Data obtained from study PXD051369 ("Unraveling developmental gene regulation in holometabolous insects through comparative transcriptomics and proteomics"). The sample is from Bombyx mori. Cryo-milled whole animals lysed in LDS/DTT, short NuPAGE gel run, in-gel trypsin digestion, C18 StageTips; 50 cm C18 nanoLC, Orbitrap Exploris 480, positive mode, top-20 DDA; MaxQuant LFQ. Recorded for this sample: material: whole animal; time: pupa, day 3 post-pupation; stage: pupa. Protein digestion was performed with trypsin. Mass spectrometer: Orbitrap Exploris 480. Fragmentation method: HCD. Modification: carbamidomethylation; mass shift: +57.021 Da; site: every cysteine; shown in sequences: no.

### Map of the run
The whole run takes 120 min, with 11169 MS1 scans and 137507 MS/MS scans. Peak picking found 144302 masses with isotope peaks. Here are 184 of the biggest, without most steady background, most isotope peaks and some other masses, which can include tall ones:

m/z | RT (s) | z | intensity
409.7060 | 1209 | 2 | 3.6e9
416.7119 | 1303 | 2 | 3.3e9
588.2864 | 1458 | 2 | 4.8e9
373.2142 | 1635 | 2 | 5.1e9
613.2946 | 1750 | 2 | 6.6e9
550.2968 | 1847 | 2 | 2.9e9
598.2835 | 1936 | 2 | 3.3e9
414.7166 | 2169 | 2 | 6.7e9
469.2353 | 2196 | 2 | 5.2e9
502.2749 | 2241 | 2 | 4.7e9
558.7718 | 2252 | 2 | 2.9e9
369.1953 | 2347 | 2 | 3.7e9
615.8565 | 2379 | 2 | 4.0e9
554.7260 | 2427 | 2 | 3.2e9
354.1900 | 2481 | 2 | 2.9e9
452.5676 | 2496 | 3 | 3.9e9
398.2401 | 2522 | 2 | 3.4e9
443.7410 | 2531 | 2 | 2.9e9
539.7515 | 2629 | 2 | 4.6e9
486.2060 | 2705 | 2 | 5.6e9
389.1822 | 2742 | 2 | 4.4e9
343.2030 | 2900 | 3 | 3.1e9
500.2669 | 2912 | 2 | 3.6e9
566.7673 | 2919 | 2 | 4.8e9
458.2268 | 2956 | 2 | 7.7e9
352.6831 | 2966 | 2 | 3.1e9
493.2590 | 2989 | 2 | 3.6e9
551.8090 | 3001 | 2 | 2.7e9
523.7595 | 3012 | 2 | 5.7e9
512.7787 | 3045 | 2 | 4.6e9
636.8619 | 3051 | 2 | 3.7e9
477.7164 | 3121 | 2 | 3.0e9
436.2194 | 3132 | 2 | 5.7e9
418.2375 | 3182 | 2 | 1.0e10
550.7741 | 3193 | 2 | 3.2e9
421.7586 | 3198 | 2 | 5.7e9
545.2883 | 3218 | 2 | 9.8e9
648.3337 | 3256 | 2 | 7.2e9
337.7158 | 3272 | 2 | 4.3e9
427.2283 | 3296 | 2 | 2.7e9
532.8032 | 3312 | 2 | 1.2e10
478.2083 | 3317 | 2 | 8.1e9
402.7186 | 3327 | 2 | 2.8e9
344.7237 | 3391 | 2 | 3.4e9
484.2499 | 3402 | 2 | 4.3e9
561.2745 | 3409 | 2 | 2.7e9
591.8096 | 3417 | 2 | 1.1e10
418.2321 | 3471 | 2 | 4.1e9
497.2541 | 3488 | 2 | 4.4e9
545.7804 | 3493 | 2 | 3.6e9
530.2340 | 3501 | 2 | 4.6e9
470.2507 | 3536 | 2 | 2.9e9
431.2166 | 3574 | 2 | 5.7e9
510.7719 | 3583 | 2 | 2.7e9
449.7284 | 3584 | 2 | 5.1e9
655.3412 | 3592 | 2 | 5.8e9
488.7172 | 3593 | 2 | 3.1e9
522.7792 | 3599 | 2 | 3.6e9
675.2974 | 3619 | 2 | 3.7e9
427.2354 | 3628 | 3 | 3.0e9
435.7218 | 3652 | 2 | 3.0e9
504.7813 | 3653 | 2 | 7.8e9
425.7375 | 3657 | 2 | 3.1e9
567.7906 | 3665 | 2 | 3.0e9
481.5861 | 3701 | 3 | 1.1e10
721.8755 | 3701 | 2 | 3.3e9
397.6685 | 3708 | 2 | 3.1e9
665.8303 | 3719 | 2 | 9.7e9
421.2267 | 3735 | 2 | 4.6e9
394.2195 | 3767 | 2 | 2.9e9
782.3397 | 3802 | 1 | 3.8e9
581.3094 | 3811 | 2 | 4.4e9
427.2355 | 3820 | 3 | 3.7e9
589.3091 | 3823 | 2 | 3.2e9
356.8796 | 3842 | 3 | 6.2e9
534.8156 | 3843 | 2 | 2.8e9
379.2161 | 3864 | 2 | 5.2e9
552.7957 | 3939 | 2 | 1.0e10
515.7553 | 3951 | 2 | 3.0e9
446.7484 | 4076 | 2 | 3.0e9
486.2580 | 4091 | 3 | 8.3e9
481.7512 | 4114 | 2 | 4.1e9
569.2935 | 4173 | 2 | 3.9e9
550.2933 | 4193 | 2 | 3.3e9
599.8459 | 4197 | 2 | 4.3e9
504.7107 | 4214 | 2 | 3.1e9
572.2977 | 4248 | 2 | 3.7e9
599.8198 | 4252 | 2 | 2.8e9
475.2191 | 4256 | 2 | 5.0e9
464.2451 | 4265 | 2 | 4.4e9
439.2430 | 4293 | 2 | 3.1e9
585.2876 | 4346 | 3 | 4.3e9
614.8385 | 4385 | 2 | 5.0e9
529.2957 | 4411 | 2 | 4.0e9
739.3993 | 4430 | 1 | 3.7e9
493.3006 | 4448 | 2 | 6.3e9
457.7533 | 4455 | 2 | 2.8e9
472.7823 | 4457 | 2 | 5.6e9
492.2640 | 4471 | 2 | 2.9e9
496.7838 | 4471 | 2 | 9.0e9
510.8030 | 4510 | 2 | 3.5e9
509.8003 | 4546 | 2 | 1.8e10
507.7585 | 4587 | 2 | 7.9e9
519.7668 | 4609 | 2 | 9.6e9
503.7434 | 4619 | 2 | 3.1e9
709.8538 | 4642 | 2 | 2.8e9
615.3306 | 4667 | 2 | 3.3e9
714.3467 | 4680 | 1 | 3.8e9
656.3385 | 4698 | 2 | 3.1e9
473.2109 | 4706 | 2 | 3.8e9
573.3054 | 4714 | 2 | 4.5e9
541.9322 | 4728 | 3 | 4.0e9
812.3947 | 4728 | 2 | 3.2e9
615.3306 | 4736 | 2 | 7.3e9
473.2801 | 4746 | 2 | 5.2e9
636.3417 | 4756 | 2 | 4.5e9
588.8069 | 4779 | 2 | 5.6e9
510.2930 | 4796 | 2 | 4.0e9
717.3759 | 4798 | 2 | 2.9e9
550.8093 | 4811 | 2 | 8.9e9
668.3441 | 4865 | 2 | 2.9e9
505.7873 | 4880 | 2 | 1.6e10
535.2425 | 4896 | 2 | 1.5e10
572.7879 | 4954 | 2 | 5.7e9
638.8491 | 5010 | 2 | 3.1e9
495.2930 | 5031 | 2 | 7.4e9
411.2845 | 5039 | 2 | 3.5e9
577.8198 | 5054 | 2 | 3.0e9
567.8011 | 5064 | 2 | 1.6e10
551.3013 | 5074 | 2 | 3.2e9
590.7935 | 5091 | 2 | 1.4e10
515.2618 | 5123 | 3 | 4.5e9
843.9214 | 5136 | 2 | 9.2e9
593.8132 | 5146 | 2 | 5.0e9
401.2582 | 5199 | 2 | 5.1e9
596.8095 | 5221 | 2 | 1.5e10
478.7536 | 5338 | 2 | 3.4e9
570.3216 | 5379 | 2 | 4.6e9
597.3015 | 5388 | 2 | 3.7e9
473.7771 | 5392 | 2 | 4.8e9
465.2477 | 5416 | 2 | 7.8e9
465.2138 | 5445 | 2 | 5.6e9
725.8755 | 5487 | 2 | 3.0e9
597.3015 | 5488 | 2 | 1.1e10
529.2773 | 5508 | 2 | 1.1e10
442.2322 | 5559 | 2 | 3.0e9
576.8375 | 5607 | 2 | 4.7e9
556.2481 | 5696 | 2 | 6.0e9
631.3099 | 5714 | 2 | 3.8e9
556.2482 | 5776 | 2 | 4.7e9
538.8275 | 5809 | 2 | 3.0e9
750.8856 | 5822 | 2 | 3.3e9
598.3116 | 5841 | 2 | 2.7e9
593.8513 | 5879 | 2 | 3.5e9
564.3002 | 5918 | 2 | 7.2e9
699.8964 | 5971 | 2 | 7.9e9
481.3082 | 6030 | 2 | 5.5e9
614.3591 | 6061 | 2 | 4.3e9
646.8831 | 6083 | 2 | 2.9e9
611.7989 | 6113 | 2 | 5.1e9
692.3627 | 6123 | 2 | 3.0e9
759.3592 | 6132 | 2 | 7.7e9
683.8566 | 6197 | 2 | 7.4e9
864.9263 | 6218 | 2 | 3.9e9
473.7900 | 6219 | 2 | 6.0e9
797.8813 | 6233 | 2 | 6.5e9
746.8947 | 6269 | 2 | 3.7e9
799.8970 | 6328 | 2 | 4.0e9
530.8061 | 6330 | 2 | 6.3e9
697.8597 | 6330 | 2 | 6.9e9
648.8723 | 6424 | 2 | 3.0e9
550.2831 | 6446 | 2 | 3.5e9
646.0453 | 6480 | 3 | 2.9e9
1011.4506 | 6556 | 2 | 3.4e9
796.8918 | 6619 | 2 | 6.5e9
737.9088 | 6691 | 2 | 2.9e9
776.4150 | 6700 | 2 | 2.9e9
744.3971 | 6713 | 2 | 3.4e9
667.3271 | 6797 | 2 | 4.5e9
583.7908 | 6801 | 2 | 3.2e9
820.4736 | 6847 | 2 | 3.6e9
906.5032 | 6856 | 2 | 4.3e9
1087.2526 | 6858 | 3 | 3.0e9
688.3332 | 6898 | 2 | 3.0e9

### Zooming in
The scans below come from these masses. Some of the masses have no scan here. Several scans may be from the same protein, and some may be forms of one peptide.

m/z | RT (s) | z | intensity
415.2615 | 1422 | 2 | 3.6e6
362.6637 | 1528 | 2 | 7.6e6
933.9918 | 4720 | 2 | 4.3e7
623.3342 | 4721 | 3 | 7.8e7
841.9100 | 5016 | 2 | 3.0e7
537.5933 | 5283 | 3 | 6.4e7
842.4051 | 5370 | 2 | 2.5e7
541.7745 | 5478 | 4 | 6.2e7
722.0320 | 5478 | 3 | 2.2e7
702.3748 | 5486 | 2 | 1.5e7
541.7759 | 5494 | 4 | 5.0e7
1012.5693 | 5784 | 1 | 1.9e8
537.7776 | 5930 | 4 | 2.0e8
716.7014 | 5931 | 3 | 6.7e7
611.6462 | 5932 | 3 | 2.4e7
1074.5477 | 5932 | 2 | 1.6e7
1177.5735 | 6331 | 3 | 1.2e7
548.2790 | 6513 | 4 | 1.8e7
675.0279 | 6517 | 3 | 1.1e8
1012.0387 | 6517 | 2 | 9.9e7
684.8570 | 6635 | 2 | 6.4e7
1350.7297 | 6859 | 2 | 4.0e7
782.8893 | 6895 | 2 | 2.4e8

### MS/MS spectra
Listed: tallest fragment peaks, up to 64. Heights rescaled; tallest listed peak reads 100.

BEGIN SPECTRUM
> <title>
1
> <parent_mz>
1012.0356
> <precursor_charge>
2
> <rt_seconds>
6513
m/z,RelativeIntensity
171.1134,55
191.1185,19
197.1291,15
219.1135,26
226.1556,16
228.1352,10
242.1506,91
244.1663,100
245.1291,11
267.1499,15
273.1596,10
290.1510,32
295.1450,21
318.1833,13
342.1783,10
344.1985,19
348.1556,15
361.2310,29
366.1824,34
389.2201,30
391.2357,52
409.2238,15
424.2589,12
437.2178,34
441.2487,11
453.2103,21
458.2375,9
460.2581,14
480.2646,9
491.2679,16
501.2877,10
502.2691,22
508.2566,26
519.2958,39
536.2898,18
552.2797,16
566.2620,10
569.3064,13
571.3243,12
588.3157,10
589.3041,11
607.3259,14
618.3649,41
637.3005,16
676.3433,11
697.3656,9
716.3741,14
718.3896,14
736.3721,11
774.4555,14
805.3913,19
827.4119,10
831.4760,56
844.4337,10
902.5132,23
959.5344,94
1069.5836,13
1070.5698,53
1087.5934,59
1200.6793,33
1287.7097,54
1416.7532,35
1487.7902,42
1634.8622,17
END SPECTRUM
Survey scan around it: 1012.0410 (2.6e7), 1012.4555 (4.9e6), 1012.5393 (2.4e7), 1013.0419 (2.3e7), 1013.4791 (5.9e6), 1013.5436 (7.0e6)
Candidate: VAAFFAESIQGAGGVVQFPK 0.99
Peaks accounted for: 171.11 [b2]; 191.12 [int AF-CO]; 219.11 [int AF]; 226.16 [y2-H2O]; 228.14 [int VQ]; 242.15 [b3]; 244.17 [y2]; 245.13 [int FP]; 267.15 [int FF-CO]; 290.15 [int AAF]; 295.15 [int FF]; 348.16 [int FAE]; 366.18 [int AFF]; 389.22 [b4]; 391.24 [y3]; 437.22 [int AAFF]; 501.29 [y4-H2O]; 502.27 [y4-NH3]; 519.30 [y4]; 536.29 [b5]; 607.33 [b6]; 618.36 [y5]; 736.37 [b7]; 774.46 [y7]; 805.39 [b8-H2O]; 831.48 [y8]; 902.51 [y9]; 959.53 [y10]; 1070.57 [y11-NH3]; 1087.59 [y11]; 1200.68 [y12]; 1287.71 [y13]; 1416.75 [y14]; 1487.79 [y15]; 1634.86 [y16]

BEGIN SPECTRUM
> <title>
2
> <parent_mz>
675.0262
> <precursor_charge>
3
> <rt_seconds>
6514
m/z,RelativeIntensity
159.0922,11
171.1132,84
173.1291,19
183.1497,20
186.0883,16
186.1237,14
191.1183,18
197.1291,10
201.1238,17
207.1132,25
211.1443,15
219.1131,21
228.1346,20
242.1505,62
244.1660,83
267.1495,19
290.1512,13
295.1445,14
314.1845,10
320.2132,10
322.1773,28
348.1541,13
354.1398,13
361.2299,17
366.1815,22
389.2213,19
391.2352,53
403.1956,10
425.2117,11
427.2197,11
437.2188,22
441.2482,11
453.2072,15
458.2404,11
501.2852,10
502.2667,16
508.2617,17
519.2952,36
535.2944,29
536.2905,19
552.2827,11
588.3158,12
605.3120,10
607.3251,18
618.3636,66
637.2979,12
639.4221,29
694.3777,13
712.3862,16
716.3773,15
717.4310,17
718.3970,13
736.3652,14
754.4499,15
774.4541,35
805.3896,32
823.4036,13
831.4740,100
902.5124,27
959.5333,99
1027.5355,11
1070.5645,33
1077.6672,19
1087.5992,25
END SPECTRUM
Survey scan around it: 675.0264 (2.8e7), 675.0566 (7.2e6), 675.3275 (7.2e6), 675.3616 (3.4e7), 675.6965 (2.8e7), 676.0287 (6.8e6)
Same neutral mass as scan 1, at another charge and at about the same time. Shared peaks include scan 1's y3, y4, y5, y7, y8, y9, y10 and y11.
Candidate: VAAFFAESIQGAGGVVQFPK 0.99
Peaks accounted for: 171.11 [b2]; 173.13 [int SI-CO]; 186.09 [int QG]; 191.12 [int AF-CO]; 201.12 [int SI]; 219.11 [int AF]; 228.13 [int VQ]; 242.15 [b3]; 244.17 [y2]; 267.15 [int FF-CO]; 290.15 [int AAF]; 295.14 [int FF]; 348.15 [int FAE]; 366.18 [int AFF]; 389.22 [b4]; 391.24 [y3]; 437.22 [int AAFF]; 501.29 [y4-H2O]; 502.27 [y4-NH3]; 519.30 [y4]; 536.29 [b5]; 607.33 [b6]; 618.36 [y5]; 717.43 [y6]; 736.37 [b7]; 774.45 [y7]; 805.39 [b8-H2O]; 823.40 [b8]; 831.47 [y8]; 902.51 [y9]; 959.53 [y10]; 1070.56 [y11-NH3]; 1087.60 [y11]

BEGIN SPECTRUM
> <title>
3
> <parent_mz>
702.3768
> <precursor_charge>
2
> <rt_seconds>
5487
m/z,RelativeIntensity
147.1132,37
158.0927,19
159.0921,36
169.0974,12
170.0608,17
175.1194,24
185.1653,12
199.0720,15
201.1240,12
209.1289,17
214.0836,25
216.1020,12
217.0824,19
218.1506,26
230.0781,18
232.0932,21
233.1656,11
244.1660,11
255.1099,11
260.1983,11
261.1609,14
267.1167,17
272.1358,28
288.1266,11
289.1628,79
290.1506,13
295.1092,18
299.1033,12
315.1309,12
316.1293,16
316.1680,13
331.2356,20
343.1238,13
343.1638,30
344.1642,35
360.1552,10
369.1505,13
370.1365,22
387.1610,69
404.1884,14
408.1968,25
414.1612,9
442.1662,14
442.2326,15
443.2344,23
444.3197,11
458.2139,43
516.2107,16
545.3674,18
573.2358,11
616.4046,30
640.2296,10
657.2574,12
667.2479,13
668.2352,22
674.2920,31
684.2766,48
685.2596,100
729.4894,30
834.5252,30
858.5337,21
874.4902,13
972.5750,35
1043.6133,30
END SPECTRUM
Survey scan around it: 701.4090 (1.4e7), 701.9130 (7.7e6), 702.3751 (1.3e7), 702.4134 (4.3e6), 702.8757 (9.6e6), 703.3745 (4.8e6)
Candidate: SGSEANELATLLAK 0.99
Peaks accounted for: 147.11 [y1]; 201.12 [y2-NH3]; 214.08 [b3-H2O]; 218.15 [y2]; 232.09 [b3]; 315.13 [int EAN]; 331.24 [y3]; 343.12 [b4-H2O]; 414.16 [b5-H2O]; 444.32 [y4]; 545.37 [y5]; 616.40 [y6]; 729.49 [y7]; 858.53 [y8]; 972.58 [y9]; 1043.61 [y10]

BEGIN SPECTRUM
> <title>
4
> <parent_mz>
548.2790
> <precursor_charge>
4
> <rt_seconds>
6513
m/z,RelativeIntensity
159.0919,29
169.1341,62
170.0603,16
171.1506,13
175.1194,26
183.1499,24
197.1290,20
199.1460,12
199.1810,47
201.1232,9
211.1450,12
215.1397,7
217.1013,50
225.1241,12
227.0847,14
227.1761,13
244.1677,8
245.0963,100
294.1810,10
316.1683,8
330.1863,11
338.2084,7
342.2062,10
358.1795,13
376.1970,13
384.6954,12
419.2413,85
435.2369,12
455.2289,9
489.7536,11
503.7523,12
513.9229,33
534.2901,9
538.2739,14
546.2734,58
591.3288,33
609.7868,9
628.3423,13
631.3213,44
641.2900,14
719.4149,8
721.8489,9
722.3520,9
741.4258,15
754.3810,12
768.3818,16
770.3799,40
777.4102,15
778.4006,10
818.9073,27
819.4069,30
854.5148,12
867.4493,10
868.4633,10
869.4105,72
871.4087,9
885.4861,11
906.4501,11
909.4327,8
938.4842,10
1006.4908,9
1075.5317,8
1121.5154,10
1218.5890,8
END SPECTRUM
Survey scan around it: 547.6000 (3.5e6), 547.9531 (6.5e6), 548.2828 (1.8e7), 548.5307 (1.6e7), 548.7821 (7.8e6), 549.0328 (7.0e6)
Candidate: (+26)-M(ox)AIPVPPGFYHAVHPDPFR 0.85
Peaks accounted for: 169.13 [int PV-CO]; 175.12 [y1]; 183.15 [int IP-CO]; 197.13 [int PV]; 211.15 [int IP]; 217.10 [a2]; 227.08 [b2-H2O]; 245.10 [b2]; 294.18 [b3-CH4SO]; 316.17 [y5(2+)]; 330.19 [a3]; 358.18 [b3]; 384.70 [y6(2+)]; 419.24 [y3]; 455.23 [b4]; 513.92 [y13(3+)]; 538.27 [y9(2+)]; 546.27 [y14(3+)]; 631.32 [y5]; 721.85 [y12(2+)]; 722.35 [y12(2+)+i]; 741.43 [b8-CH4SO]; 768.38 [y6]; 770.38 [y13(2+)]; 818.91 [y14(2+)]; 819.41 [y14(2+)+i]; 867.45 [y7]; 938.48 [y8]

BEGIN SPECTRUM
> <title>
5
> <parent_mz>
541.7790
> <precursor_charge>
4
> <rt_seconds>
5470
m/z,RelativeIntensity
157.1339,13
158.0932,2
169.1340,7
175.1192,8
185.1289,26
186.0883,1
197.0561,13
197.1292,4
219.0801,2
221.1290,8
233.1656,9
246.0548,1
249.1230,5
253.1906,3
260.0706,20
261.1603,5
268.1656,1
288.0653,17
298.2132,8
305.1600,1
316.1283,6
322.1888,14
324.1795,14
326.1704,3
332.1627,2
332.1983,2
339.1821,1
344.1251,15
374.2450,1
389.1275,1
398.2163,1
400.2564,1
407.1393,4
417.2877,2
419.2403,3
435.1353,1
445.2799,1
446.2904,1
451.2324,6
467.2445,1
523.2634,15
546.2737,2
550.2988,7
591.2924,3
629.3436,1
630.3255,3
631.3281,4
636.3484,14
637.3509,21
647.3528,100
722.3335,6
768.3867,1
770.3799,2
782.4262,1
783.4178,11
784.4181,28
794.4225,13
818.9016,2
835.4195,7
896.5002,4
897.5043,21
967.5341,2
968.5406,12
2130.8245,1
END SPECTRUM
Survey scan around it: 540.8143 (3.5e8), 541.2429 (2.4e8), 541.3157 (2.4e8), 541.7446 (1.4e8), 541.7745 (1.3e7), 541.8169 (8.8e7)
Against scan 4, the neutral mass is about 26.00 Da lighter. Recurring here: that scan's y1, y3, y5, y6, y13(2+), y14(2+) and y14(3+).
Candidate: M(ox)AIPVPPGFYHAVHPDPFR 0.90
Peaks accounted for: 158.09 [y1-NH3]; 175.12 [y1]; 219.08 [b2]; 268.17 [b3-CH4SO]; 305.16 [y2-NH3]; 322.19 [y2]; 332.16 [b3]; 419.24 [y3]; 546.27 [y14(3+)]; 631.33 [y5]; 768.39 [y6]; 770.38 [y13(2+)]; 818.90 [y14(2+)]

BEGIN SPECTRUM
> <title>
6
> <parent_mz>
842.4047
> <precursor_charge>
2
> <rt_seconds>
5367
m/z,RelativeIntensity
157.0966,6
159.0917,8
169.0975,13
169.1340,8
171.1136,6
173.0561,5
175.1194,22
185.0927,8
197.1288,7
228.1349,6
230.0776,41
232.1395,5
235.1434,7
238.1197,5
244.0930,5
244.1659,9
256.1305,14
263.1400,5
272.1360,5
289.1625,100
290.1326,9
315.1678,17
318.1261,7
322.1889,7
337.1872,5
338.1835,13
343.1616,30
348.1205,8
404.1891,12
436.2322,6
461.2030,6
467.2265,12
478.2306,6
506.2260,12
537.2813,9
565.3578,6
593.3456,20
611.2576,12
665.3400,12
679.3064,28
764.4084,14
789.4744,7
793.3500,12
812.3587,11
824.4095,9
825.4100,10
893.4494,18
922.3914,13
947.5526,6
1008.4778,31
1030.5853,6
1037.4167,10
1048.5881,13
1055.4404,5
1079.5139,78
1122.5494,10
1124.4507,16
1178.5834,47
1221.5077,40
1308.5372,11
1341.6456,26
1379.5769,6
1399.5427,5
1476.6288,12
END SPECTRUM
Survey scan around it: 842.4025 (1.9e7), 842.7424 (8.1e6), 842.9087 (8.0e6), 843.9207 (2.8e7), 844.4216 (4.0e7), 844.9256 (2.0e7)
Candidate: N(deam)GGLYVADEVQTGFGR 0.95
Peaks accounted for: 173.06 [b2]; 175.12 [y1]; 228.13 [int GGL]; 230.08 [b3]; 232.14 [y2]; 315.17 [a4]; 343.16 [b4]; 436.23 [y4]; 478.23 [a5]; 506.23 [b5]; 537.28 [y5]; 665.34 [y6]; 764.41 [y7]; 893.45 [y8]; 1008.48 [y9]; 1079.51 [y10]; 1178.58 [y11]; 1341.65 [y12]

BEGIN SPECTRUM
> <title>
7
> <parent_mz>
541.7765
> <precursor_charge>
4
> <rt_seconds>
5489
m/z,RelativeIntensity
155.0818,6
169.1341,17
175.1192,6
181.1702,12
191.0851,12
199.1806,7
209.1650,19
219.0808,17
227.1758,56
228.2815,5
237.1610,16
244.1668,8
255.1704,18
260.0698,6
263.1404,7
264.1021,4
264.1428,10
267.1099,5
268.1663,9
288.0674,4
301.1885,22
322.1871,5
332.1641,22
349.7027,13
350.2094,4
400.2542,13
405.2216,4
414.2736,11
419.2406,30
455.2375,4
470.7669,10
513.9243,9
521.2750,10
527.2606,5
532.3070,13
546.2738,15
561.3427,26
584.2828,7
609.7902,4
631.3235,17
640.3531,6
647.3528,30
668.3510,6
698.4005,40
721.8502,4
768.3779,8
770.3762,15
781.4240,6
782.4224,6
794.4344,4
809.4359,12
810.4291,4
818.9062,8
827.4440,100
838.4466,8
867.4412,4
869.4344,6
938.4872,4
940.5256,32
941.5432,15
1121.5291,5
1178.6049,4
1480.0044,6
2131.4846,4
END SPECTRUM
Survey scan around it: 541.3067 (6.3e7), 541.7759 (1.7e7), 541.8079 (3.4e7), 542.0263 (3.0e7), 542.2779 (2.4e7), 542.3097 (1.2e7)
The same precursor as scan 5 and at about the same time. Shared peaks include that scan's y1, y2, y3, y5, y6, y13(2+), y14(2+) and y14(3+).
Candidate: M(ox)AIPVPPGFYHAVHPDPFR 0.99
Peaks accounted for: 155.08 [b2-CH4SO]; 175.12 [y1]; 191.09 [a2]; 219.08 [b2]; 268.17 [b3-CH4SO]; 322.19 [y2]; 332.16 [b3]; 405.22 [int AVHP]; 419.24 [y3]; 513.92 [y13(3+)]; 546.27 [y14(3+)]; 561.34 [b6-CH4SO]; 631.32 [y5]; 721.85 [y12(2+)]; 768.38 [y6]; 770.38 [y13(2+)]; 818.91 [y14(2+)]; 867.44 [y7]; 938.49 [y8]

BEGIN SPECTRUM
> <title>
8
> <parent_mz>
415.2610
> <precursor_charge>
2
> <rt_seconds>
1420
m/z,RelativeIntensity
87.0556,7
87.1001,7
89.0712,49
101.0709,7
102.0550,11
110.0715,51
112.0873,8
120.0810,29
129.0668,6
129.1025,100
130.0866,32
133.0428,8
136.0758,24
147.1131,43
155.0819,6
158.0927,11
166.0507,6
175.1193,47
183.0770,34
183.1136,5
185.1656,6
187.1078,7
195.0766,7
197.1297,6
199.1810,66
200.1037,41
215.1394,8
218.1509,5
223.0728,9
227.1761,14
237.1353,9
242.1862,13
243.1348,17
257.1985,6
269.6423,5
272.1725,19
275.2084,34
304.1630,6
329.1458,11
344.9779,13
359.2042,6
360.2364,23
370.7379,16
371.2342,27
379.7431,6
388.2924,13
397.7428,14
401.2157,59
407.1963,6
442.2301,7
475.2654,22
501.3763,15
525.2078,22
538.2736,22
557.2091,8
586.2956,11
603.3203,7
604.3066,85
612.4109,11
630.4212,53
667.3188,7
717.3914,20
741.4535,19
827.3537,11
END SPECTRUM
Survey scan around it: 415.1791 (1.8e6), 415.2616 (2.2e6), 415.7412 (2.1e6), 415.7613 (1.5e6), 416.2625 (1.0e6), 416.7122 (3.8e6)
Candidate: AQELIKK 0.99
Peaks accounted for: 101.07 [imm(Q)]; 102.06 [imm(E)]; 129.10 [y1-H2O]; 130.09 [y1-NH3]; 147.11 [y1]; 183.08 [b2-NH3]; 200.10 [b2]; 257.20 [y2-H2O]; 275.21 [y2]; 329.15 [b3]; 370.74 [y6-H2O(2+)]; 379.74 [y6(2+)]; 388.29 [y3]; 442.23 [b4]; 501.38 [y4]; 612.41 [y5-H2O]; 630.42 [y5]; 741.45 [y6-NH3]

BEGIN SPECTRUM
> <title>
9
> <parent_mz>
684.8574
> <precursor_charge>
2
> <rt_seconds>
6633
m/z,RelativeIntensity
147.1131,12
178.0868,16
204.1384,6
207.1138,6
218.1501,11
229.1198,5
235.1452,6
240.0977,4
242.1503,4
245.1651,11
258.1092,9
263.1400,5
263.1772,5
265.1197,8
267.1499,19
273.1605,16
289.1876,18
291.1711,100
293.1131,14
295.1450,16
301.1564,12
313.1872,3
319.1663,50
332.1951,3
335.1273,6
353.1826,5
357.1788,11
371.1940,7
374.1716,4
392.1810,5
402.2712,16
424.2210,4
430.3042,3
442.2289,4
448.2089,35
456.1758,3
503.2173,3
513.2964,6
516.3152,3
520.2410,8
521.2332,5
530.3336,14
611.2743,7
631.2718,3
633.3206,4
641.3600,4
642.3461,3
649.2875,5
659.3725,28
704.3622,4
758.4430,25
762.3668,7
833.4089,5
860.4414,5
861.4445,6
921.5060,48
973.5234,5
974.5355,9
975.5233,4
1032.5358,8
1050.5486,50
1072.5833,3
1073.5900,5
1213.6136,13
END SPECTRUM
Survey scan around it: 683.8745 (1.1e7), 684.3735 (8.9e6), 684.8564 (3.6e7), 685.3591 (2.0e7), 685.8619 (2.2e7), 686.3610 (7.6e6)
Candidate: (ac)-IYEYVEQLAAK 0.85
Peaks accounted for: 147.11 [y1]; 218.15 [y2]; 229.12 [int VE]; 235.15 [int YV-CO]; 240.10 [int EQ-H2O]; 242.15 [int QL]; 258.11 [int EQ]; 263.14 [int YV]; 265.12 [int YE-CO]; 289.19 [y3]; 291.17 [a2]; 293.11 [int YE]; 301.16 [b2-H2O]; 313.19 [int QLA]; 319.17 [b2]; 353.18 [int EQL-H2O]; 357.18 [int VEQ]; 371.19 [int EQL]; 374.17 [int EYV-H2O]; 392.18 [int EYV]; 402.27 [y4]; 442.23 [int EQLA]; 448.21 [b3]; 456.18 [int YEY]; 520.24 [int YVEQ]; 530.33 [y5]; 611.27 [b4]; 641.36 [y6-H2O]; 642.35 [y6-NH3]; 659.37 [y6]; 758.44 [y7]; 921.51 [y8]; 1032.54 [y9-H2O]; 1050.55 [y9]; 1213.61 [y10]

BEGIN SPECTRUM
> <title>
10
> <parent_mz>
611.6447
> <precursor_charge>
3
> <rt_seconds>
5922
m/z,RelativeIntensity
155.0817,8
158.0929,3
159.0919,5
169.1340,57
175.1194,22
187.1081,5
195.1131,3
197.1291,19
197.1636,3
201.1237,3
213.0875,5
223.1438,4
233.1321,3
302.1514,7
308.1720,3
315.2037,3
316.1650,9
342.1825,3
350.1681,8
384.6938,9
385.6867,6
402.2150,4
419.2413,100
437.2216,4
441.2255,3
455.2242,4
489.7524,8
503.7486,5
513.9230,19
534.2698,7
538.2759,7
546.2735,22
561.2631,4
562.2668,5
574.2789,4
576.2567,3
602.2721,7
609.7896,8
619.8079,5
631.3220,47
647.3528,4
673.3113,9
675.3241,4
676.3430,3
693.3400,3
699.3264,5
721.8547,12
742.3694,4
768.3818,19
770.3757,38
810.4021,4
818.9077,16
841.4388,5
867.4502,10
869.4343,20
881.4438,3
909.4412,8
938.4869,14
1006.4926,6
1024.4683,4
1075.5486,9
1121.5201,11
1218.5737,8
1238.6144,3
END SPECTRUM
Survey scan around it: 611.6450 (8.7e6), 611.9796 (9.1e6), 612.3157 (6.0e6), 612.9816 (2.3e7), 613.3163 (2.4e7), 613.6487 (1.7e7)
Relative to scan 7, the neutral mass is about 331.16 Da lighter. The peaks in common include scan 7's y6, y7, y8, y12(2+), y13(2+), y13(3+), y14(2+) and y14(3+).
Candidate: PVPPGFYHAVHPDPFR 0.99
Peaks accounted for: 155.08 [int PG]; 158.09 [y1-NH3]; 169.13 [a2]; 175.12 [y1]; 195.11 [int PP]; 197.13 [b2]; 213.09 [int PD]; 302.15 [int PGF]; 308.17 [int HAV]; 316.17 [y5(2+)]; 384.69 [y6(2+)]; 402.22 [y3-NH3]; 419.24 [y3]; 513.92 [y13(3+)]; 534.27 [y4]; 538.28 [y9(2+)]; 546.27 [y14(3+)]; 562.27 [int PPGFY]; 602.27 [int PGFYH]; 619.81 [y10(2+)]; 631.32 [y5]; 673.31 [int PGFYHA]; 693.34 [y11(2+)]; 699.33 [int PPGFYH]; 721.85 [y12(2+)]; 768.38 [y6]; 770.38 [y13(2+)]; 818.91 [y14(2+)]; 867.45 [y7]; 938.49 [y8]; 1075.55 [y9]; 1238.61 [y10]

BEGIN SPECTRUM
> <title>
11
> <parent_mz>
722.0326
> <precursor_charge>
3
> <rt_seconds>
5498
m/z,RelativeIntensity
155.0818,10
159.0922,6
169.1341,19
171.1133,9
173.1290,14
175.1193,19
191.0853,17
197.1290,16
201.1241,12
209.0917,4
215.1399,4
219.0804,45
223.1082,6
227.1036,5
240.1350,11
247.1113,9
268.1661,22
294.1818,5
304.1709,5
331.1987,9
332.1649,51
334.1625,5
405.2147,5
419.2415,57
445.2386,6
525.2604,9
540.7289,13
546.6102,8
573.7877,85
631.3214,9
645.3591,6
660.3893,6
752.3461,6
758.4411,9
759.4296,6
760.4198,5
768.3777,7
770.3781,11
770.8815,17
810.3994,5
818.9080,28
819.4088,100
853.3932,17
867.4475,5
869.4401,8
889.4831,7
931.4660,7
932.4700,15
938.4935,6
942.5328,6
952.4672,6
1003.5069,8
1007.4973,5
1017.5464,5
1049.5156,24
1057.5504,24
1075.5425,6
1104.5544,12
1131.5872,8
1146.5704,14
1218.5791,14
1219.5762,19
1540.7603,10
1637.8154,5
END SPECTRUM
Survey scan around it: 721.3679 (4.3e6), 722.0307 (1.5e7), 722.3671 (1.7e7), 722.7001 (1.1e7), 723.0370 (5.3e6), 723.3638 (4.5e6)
The same neutral mass as scan 7, in a different charge state and at about the same time. Recurring here: that scan's y1, y3, y5, y6, y7, y8, y13(2+) and y14(2+).
Candidate: M(ox)AIPVPPGFYHAVHPDPFR 0.99
Peaks accounted for: 155.08 [b2-CH4SO]; 175.12 [y1]; 191.09 [a2]; 219.08 [b2]; 268.17 [b3-CH4SO]; 294.18 [int PVP]; 304.17 [a3]; 332.16 [b3]; 419.24 [y3]; 631.32 [y5]; 768.38 [y6]; 770.38 [y13(2+)]; 770.88 [y13(2+)+i]; 810.40 [y14-NH3(2+)]; 818.91 [y14(2+)]; 867.45 [y7]; 938.49 [y8]; 1075.54 [y9]

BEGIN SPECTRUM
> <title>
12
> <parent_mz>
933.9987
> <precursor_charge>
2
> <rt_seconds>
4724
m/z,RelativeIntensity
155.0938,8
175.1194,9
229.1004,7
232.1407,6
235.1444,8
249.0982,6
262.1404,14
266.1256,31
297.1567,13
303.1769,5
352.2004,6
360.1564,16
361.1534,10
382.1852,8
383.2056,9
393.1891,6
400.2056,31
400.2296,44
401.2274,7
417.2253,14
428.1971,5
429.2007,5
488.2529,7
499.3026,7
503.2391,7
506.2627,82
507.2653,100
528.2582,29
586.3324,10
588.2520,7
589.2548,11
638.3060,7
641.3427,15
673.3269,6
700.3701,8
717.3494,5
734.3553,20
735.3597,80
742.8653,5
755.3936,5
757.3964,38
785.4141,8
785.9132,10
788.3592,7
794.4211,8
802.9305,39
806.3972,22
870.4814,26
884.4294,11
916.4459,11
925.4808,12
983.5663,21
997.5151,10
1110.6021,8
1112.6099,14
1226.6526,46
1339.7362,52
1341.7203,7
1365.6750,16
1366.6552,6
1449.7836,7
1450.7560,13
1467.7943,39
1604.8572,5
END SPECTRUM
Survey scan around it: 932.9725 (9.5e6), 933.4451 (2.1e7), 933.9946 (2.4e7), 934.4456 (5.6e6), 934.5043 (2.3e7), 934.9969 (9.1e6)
Candidate: YVHQLNELLGNSVPAGR 0.99
Peaks accounted for: 175.12 [y1]; 232.14 [y2]; 235.14 [a2]; 266.13 [int HQ]; 303.18 [y3]; 382.19 [b3-H2O]; 383.21 [y4-NH3]; 400.23 [y4]; 499.30 [y5]; 528.26 [b4]; 586.33 [y6]; 641.34 [b5]; 700.37 [y7]; 757.40 [y8]; 794.42 [y15-NH3(2+)]; 802.93 [y15(2+)]; 870.48 [y9]; 884.43 [b7]; 925.48 [precursor-NH3(2+)]; 983.57 [y10]; 997.52 [b8]; 1110.60 [b9]; 1112.61 [y11]; 1226.65 [y12]; 1339.74 [y13]; 1449.78 [y14-H2O]; 1467.79 [y14]; 1604.86 [y15]

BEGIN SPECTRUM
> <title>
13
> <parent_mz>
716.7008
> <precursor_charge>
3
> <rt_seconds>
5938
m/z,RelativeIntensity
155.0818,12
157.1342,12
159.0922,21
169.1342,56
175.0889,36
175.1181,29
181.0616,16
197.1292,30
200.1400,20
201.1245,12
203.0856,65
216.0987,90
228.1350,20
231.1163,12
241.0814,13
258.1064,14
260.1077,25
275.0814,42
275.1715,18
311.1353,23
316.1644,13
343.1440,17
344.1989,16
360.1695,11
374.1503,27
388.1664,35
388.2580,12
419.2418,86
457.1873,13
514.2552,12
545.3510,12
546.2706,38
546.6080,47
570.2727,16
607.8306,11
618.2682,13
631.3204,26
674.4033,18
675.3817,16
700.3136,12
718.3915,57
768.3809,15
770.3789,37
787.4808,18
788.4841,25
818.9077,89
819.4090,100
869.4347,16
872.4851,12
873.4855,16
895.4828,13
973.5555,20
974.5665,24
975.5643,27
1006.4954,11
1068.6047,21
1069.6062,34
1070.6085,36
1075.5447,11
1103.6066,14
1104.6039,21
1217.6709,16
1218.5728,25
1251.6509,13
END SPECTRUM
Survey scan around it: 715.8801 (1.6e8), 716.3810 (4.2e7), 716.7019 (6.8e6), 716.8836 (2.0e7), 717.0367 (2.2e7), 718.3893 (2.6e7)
Compared with scan 11, this peptide measures about 16.00 Da lighter. Shared peaks include scan 11's y1, y3, y5, y6, y9, y13(2+) and y14(2+). Moved by the same mass: that scan's b2 to 203.09, b3 to 316.16.
Candidate: MAIPVPPGFYHAVHPDPFR 0.99
Peaks accounted for: 175.09 [a2]; 175.12 [y1]; 203.09 [b2]; 316.16 [b3]; 419.24 [y3]; 631.32 [y5]; 768.38 [y6]; 770.38 [y13(2+)]; 818.91 [y14(2+)]; 819.41 [y14(2+)+i]; 1075.54 [y9]

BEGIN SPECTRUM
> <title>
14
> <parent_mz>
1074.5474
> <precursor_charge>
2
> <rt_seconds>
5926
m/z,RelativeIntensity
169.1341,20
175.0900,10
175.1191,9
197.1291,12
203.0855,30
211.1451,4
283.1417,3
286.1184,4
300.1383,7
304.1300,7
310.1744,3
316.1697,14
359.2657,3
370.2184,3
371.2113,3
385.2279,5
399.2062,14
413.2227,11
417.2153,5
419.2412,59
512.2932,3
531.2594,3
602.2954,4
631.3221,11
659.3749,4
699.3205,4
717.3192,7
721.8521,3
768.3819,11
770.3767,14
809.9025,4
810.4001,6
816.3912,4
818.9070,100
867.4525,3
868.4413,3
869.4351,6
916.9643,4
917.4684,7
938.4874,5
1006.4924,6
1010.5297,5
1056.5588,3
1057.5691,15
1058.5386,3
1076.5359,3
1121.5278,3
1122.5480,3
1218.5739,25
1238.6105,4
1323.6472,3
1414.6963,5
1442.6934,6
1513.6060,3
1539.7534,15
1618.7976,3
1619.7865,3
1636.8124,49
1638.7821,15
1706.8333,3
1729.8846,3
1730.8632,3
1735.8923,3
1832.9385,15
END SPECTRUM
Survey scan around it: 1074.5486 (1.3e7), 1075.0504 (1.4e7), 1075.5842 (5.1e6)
The same neutral mass as scan 13, in a different charge state and at about the same time. Shared peaks include scan 13's b2, b3, y1, y3, y5, y6, y13(2+) and y14(2+).
Candidate: MAIPVPPGFYHAVHPDPFR 0.99
Peaks accounted for: 169.13 [int PV-CO]; 175.09 [a2]; 175.12 [y1]; 197.13 [int PV]; 203.09 [b2]; 211.15 [int IP]; 316.17 [b3]; 385.23 [a4]; 399.21 [int PPGF]; 413.22 [b4]; 419.24 [y3]; 512.29 [b5]; 631.32 [y5]; 721.85 [y12(2+)]; 768.38 [y6]; 770.38 [y13(2+)]; 809.90 [y14-H2O(2+)]; 810.40 [y14-NH3(2+)]; 818.91 [y14(2+)]; 867.45 [y7]; 868.44 [y15(2+)]; 916.96 [y16(2+)]; 917.47 [y16(2+)+i]; 938.49 [y8]; 1238.61 [y10]; 1442.69 [y12]; 1539.75 [y13]; 1618.80 [y14-H2O]; 1619.79 [y14-NH3]; 1636.81 [y14]; 1735.89 [y15]; 1832.94 [y16]

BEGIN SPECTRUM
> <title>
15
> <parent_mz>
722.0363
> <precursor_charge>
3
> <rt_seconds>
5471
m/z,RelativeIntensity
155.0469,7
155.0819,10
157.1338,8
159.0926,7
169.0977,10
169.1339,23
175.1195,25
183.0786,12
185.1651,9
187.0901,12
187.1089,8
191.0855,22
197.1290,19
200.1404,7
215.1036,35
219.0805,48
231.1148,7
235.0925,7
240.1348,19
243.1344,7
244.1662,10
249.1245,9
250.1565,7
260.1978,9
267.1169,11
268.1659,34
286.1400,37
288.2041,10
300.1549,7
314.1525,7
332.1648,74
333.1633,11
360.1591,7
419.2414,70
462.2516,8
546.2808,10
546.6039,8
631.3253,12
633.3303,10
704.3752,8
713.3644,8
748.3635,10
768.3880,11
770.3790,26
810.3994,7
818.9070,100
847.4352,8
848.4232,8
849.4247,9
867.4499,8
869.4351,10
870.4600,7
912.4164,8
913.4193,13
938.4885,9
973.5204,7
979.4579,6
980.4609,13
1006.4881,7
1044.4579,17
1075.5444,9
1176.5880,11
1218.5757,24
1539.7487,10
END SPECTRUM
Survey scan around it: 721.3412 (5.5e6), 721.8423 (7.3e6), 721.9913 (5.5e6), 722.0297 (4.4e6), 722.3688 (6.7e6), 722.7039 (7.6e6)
Same neutral mass as scan 5, at another charge and at about the same time. Recurring here: that scan's b2, b3, y1, y3, y5, y6, y13(2+) and y14(2+).
Candidate: M(ox)AIPVPPGFYHAVHPDPFR 0.90
Peaks accounted for: 155.08 [b2-CH4SO]; 169.13 [int PV-CO]; 175.12 [y1]; 191.09 [a2]; 197.13 [int PV]; 219.08 [b2]; 268.17 [b3-CH4SO]; 314.15 [b3-H2O]; 332.16 [b3]; 360.16 [int DPF]; 419.24 [y3]; 631.33 [y5]; 704.38 [b7-H2O]; 768.39 [y6]; 770.38 [y13(2+)]; 810.40 [y14-NH3(2+)]; 818.91 [y14(2+)]; 867.45 [y7]; 938.49 [y8]; 973.52 [y17(2+)]; 1075.54 [y9]; 1539.75 [y13]

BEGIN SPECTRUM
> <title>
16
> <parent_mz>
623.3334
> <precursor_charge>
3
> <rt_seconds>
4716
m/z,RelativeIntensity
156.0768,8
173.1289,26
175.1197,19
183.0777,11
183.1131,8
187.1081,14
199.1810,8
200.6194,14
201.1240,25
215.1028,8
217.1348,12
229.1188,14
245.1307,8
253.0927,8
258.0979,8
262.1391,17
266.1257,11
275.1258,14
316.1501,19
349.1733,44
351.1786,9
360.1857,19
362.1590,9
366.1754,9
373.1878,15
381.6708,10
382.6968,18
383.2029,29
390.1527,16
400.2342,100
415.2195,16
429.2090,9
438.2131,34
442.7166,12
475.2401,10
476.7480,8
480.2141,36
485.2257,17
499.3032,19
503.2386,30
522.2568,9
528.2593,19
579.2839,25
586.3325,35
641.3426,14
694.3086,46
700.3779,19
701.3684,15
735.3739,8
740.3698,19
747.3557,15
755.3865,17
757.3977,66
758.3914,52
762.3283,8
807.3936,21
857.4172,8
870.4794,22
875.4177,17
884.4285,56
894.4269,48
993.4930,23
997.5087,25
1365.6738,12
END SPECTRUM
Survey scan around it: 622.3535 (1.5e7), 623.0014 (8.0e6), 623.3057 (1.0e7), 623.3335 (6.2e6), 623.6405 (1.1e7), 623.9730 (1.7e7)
Candidate: YVHQLNELLGNSVPAGR picked at isotope +1 0.99
Peaks accounted for: 175.12 [y1]; 200.62 [y4(2+)]; 245.13 [b2-H2O]; 383.20 [y4-NH3]; 400.23 [y4]; 442.72 [b7(2+)]; 499.30 [y5]; 528.26 [b4]; 586.33 [y6]; 641.34 [b5]; 700.38 [y7]; 740.37 [y8-NH3]; 755.39 [b6]; 757.40 [y8]; 870.48 [y9]; 884.43 [b7]; 997.51 [b8]

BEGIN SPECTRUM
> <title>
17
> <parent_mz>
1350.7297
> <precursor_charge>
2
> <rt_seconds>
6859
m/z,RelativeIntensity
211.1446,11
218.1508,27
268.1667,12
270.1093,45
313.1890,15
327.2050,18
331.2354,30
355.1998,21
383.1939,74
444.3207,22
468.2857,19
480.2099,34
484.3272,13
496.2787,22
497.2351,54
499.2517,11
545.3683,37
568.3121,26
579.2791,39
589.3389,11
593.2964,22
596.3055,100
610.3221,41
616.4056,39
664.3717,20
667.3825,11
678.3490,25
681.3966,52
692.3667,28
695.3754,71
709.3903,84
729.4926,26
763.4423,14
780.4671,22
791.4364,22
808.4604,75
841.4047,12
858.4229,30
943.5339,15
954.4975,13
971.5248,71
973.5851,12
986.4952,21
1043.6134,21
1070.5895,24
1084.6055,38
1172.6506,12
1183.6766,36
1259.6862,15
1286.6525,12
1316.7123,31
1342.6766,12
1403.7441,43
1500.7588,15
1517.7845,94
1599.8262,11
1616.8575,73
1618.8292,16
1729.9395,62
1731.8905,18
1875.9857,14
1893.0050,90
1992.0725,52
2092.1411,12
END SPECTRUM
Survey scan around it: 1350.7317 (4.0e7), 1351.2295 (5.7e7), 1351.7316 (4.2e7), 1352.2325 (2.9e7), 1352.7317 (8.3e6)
Compared with scan 3, the neutral mass is about 1296.71 Da heavier. Shared peaks include scan 3's y2, y3, y4, y5, y6, y7 and y10.
Candidate: LPGDLNVVYLVNSGSEANELATLLAK 0.99
Peaks accounted for: 211.14 [b2]; 218.15 [y2]; 268.17 [b3]; 270.11 [int PGD]; 313.19 [int NVV]; 327.21 [int LNV]; 331.24 [y3]; 355.20 [a4]; 383.19 [b4]; 444.32 [y4]; 468.29 [a5]; 496.28 [b5]; 497.24 [int PGDLN]; 545.37 [y5]; 593.30 [b6-NH3]; 596.31 [int PGDLNV]; 610.32 [b6]; 616.41 [y6]; 681.40 [a7]; 692.37 [b7-NH3]; 709.39 [b7]; 729.49 [y7]; 780.47 [a8]; 791.44 [b8-NH3]; 808.46 [b8]; 943.53 [a9]; 954.50 [b9-NH3]; 971.52 [b9]; 1043.61 [y10]; 1084.61 [b10]; 1172.65 [y11]; 1183.68 [b11]; 1259.69 [y12]; 1316.71 [y13]; 1403.74 [y14]; 1500.76 [y15-NH3]; 1517.78 [y15]; 1599.83 [y16-NH3]; 1616.86 [y16]; 1729.94 [y17]; 1875.99 [y18-NH3]; 1893.01 [y18]; 1992.07 [y19]

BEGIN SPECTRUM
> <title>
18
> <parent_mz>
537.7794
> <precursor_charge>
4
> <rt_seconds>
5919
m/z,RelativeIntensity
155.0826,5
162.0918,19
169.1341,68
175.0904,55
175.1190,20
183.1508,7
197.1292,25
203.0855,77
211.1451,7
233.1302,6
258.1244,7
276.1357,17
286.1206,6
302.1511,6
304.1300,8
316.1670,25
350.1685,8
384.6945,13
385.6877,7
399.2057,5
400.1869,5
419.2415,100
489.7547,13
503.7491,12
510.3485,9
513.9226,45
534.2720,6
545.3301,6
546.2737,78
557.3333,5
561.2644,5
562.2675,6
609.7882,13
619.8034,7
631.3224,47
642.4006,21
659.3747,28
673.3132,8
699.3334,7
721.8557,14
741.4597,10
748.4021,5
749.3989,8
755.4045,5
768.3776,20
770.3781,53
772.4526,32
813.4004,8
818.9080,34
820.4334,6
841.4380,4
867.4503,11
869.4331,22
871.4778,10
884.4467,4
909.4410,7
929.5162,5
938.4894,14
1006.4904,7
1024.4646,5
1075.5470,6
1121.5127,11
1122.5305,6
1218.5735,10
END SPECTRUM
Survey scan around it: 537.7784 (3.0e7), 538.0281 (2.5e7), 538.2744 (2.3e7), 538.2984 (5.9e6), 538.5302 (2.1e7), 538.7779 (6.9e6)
Same neutral mass as scan 13, at another charge and at about the same time. Recurring here: scan 13's b3, y1, y3, y5, y6, y9, y13(2+) and y14(2+).
Candidate: MAIPVPPGFYHAVHPDPFR 0.99
Peaks accounted for: 155.08 [int PG]; 169.13 [int PV-CO]; 175.09 [a2]; 175.12 [y1]; 183.15 [int IP-CO]; 197.13 [int PV]; 203.09 [b2]; 211.15 [int IP]; 302.15 [int PGF]; 316.17 [b3]; 384.69 [y6(2+)]; 399.21 [int PPGF]; 419.24 [y3]; 513.92 [y13(3+)]; 534.27 [y4]; 546.27 [y14(3+)]; 562.27 [int PPGFY]; 619.80 [y10(2+)]; 631.32 [y5]; 673.31 [int PGFYHA]; 721.86 [y12(2+)]; 768.38 [y6]; 770.38 [y13(2+)]; 818.91 [y14(2+)]; 867.45 [y7]; 938.49 [y8]; 1075.55 [y9]

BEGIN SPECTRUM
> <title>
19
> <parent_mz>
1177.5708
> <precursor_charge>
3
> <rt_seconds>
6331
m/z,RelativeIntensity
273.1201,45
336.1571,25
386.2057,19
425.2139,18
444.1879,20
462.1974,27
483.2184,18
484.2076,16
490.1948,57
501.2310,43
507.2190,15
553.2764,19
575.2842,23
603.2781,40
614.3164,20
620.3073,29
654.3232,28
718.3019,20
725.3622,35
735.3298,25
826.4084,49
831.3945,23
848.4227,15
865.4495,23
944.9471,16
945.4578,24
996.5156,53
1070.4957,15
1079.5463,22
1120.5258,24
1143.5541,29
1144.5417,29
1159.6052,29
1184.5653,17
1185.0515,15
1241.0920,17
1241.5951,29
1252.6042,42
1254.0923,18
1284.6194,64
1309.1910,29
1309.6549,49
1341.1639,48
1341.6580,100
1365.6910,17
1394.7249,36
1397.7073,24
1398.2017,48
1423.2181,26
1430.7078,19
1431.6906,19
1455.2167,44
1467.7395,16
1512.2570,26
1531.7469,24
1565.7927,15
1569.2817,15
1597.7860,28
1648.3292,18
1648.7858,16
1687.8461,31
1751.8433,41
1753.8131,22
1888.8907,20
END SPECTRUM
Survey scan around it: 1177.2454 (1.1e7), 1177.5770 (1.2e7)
Candidate: AYTGNLDIISLQTSYHGYTSSLM(ox)GLTATQSYR picked at isotope +2 0.98
Peaks accounted for: 273.12 [int TGN]; 336.16 [b3]; 386.21 [int TGNL]; 425.21 [y3]; 490.19 [b5-NH3]; 507.22 [b5]; 553.28 [y4]; 603.28 [b6-NH3]; 620.31 [b6]; 654.32 [y5]; 718.30 [b7-NH3]; 725.36 [y6]; 735.33 [b7]; 826.41 [y7]; 831.39 [b8-NH3]; 848.42 [b8]; 944.95 [y17(2+)]; 996.52 [y9]; 1120.53 [y20(2+)]; 1143.55 [y10]; 1184.57 [y21(2+)]; 1185.05 [b22-NH3(2+)]; 1241.09 [y22(2+)]; 1241.60 [y22(2+)+i]; 1284.62 [y23(2+)]; 1341.16 [y24(2+)]; 1341.66 [y24(2+)+i]; 1365.69 [y25-CH4SO(2+)]; 1397.71 [y25(2+)]; 1398.20 [y25(2+)+i]; 1423.22 [y26-CH4SO(2+)]; 1430.71 [y13]; 1455.22 [y26(2+)]; 1531.75 [y14]; 1687.85 [y16-CH4SO]; 1751.84 [y16]; 1888.89 [y17]

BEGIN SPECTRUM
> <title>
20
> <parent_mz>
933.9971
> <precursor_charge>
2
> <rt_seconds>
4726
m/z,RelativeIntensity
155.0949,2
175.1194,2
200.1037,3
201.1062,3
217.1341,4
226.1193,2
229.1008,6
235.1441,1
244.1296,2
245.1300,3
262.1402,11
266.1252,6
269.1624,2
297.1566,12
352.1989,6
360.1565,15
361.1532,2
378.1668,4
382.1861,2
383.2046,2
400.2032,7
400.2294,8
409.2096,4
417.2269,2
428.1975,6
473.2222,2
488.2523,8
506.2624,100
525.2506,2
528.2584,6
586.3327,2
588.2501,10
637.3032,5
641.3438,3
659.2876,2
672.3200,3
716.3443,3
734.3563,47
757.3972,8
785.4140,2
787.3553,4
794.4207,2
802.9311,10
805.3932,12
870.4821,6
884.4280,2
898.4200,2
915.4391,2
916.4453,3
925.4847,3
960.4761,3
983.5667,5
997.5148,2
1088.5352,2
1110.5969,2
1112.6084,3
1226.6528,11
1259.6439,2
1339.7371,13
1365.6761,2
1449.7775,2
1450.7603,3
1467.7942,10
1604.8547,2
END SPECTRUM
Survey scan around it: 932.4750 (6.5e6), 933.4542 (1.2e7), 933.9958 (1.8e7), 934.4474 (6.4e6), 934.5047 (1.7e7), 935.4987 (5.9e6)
The same precursor as scan 12 and at about the same time. Shared peaks include scan 12's y9, y10, y11, y12, y13, y14, y15 and y15(2+).
Candidate: YVHQLNELLGNSVPAGR 0.99
Peaks accounted for: 175.12 [y1]; 226.12 [int PAG]; 235.14 [a2]; 245.13 [b2-H2O]; 382.19 [b3-H2O]; 383.20 [y4-NH3]; 400.20 [b3]; 400.23 [y4]; 528.26 [b4]; 586.33 [y6]; 641.34 [b5]; 757.40 [y8]; 794.42 [y15-NH3(2+)]; 802.93 [y15(2+)]; 870.48 [y9]; 884.43 [b7]; 925.48 [precursor-NH3(2+)]; 983.57 [y10]; 997.51 [b8]; 1110.60 [b9]; 1112.61 [y11]; 1226.65 [y12]; 1339.74 [y13]; 1467.79 [y14]; 1604.85 [y15]

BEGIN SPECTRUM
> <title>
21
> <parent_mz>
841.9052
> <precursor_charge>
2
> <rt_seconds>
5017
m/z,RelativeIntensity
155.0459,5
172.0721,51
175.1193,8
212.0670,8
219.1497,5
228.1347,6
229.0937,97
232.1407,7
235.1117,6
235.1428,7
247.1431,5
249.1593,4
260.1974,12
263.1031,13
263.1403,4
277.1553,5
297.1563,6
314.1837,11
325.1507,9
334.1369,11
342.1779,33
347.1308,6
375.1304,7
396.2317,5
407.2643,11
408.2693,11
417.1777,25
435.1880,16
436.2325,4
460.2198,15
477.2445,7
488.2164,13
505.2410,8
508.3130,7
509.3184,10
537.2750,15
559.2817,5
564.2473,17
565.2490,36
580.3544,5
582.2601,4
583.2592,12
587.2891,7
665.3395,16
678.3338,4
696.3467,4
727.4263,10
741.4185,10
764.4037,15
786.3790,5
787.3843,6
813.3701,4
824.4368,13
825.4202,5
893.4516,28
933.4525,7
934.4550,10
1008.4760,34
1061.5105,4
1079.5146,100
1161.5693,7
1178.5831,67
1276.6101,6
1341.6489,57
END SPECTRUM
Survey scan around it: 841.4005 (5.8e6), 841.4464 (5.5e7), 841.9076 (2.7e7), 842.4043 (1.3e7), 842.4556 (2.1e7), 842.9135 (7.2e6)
Compared with scan 6, this peptide measures about 1.00 Da lighter. Shared peaks include scan 6's y5, y6, y7, y8, y9, y10, y11 and y12.
Candidate: NGGLYVADEVQTGFGR 0.90
Peaks accounted for: 155.05 [b2-NH3]; 172.07 [b2]; 175.12 [y1]; 212.07 [b3-NH3]; 228.13 [int VQ]; 229.09 [b3]; 232.14 [y2]; 235.14 [int YV-CO]; 249.16 [int LY-CO]; 263.14 [int YV]; 277.16 [int LY]; 314.18 [a4]; 325.15 [b4-NH3]; 342.18 [b4]; 436.23 [y4]; 477.24 [a5]; 488.22 [b5-NH3]; 505.24 [b5]; 537.28 [y5]; 587.29 [b6-NH3]; 665.34 [y6]; 764.40 [y7]; 893.45 [y8]; 1008.48 [y9]; 1061.51 [y10-H2O]; 1079.51 [y10]; 1178.58 [y11]; 1341.65 [y12]

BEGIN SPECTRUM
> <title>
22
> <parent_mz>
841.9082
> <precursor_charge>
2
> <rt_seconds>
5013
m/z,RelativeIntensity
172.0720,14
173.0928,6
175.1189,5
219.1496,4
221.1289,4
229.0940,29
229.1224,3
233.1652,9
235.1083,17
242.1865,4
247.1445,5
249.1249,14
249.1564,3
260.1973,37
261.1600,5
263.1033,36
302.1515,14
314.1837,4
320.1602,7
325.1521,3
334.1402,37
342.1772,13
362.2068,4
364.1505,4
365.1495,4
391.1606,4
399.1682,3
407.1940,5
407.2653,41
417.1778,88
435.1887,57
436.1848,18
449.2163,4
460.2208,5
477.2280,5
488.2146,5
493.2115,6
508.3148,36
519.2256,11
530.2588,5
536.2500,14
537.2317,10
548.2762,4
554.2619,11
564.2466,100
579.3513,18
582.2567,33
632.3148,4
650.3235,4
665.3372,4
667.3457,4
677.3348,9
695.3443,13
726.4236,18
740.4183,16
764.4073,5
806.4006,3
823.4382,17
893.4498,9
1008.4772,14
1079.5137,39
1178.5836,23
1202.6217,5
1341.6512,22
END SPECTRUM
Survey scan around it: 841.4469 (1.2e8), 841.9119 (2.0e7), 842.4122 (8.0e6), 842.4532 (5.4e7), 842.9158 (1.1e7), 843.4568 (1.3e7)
The same precursor as scan 21 and at about the same time. Shared peaks include scan 21's y1, y6, y7, y8, y9, y10, y11 and y12.
Candidate: NGGLYVADEVQTGFGR 0.99
Peaks accounted for: 172.07 [b2]; 175.12 [y1]; 229.09 [b3]; 314.18 [a4]; 325.15 [b4-NH3]; 342.18 [b4]; 488.21 [b5-NH3]; 665.34 [y6]; 764.41 [y7]; 893.45 [y8]; 1008.48 [y9]; 1079.51 [y10]; 1178.58 [y11]; 1341.65 [y12]

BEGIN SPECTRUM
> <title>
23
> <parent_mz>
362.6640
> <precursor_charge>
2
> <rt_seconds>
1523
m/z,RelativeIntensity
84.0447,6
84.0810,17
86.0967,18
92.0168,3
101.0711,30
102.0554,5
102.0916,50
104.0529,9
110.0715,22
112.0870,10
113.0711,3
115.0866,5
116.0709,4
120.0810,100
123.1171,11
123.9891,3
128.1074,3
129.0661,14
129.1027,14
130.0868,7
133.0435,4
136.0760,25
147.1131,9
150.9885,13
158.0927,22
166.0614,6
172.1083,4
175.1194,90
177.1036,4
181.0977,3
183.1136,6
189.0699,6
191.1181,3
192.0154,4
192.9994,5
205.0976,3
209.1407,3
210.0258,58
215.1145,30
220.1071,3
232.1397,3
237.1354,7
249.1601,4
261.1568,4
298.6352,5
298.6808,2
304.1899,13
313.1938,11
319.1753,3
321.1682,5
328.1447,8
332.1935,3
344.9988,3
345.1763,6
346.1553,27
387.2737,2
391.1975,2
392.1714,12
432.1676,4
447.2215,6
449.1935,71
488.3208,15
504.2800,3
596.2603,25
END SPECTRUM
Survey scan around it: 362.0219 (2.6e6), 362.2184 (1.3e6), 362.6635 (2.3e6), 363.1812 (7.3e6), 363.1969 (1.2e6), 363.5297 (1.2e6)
Candidate: GAFGGCR 0.25
Peaks accounted for: 101.07 [a2]; 112.09 [imm(R-NH3)]; 120.08 [imm(F)]; 129.07 [b2]; 133.04 [imm(C(cam))]; 158.09 [y1-NH3]; 175.12 [y1]; 177.10 [int FG-CO]; 205.10 [int FG]; 298.64 [y5(2+)]; 392.17 [y3]; 432.17 [y4-NH3]; 449.19 [y4]; 596.26 [y5]

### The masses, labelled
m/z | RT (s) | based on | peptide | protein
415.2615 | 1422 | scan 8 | AQELIKK | Alanine--glyoxylate aminotransferase 2, mitochondrial (A0A8R1WNA8)
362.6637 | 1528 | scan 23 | GAFGGCR (only a guess) | Alanine--glyoxylate aminotransferase 2, mitochondrial (A0A8R1WNA8), if the peptide is right
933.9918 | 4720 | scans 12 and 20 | YVHQLNELLGNSVPAGR | Alanine--glyoxylate aminotransferase 2, mitochondrial (A0A8R1WNA8)
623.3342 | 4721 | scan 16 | YVHQLNELLGNSVPAGR picked at isotope +1 | Alanine--glyoxylate aminotransferase 2, mitochondrial (A0A8R1WNA8)
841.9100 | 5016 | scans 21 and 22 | NGGLYVADEVQTGFGR | Alanine--glyoxylate aminotransferase 2, mitochondrial (A0A8R1WNA8)
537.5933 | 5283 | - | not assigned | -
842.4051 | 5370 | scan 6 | N(deam)GGLYVADEVQTGFGR | Alanine--glyoxylate aminotransferase 2, mitochondrial (A0A8R1WNA8)
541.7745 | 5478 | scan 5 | M(ox)AIPVPPGFYHAVHPDPFR | Alanine--glyoxylate aminotransferase 2, mitochondrial (A0A8R1WNA8)
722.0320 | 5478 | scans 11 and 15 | M(ox)AIPVPPGFYHAVHPDPFR | Alanine--glyoxylate aminotransferase 2, mitochondrial (A0A8R1WNA8)
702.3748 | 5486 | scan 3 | SGSEANELATLLAK | Alanine--glyoxylate aminotransferase 2, mitochondrial (A0A8R1WNA8)
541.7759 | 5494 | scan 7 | M(ox)AIPVPPGFYHAVHPDPFR | Alanine--glyoxylate aminotransferase 2, mitochondrial (A0A8R1WNA8)
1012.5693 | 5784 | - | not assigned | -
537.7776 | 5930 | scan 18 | MAIPVPPGFYHAVHPDPFR | Alanine--glyoxylate aminotransferase 2, mitochondrial (A0A8R1WNA8)
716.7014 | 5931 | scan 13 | MAIPVPPGFYHAVHPDPFR | Alanine--glyoxylate aminotransferase 2, mitochondrial (A0A8R1WNA8)
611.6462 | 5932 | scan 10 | PVPPGFYHAVHPDPFR | Alanine--glyoxylate aminotransferase 2, mitochondrial (A0A8R1WNA8)
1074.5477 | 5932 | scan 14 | MAIPVPPGFYHAVHPDPFR | Alanine--glyoxylate aminotransferase 2, mitochondrial (A0A8R1WNA8)
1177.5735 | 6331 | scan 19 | AYTGNLDIISLQTSYHGYTSSLM(ox)GLTATQSYR picked at isotope +2 | Alanine--glyoxylate aminotransferase 2, mitochondrial (A0A8R1WNA8)
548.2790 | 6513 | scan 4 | (+26)-M(ox)AIPVPPGFYHAVHPDPFR | Alanine--glyoxylate aminotransferase 2, mitochondrial (A0A8R1WNA8)
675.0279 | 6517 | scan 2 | VAAFFAESIQGAGGVVQFPK | Alanine--glyoxylate aminotransferase 2, mitochondrial (A0A8R1WNA8)
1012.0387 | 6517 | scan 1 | VAAFFAESIQGAGGVVQFPK | Alanine--glyoxylate aminotransferase 2, mitochondrial (A0A8R1WNA8)
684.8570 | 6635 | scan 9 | (ac)-IYEYVEQLAAK | Alanine--glyoxylate aminotransferase 2, mitochondrial (A0A8R1WNA8)
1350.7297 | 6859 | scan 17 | LPGDLNVVYLVNSGSEANELATLLAK | Alanine--glyoxylate aminotransferase 2, mitochondrial (A0A8R1WNA8)
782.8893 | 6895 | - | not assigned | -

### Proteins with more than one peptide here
- Scans 1, 2, 3, 4, 5, 6, 7, 8, 9, 10, 11, 12, 13, 14, 15, 16, 17, 18, 19, 20, 21 and 22: 10 peptides of Alanine--glyoxylate aminotransferase 2, mitochondrial (A0A8R1WNA8). These scans cover residues 119-206, 235-271 and 277-299 of its 859 residues. Scan 23 may belong here too.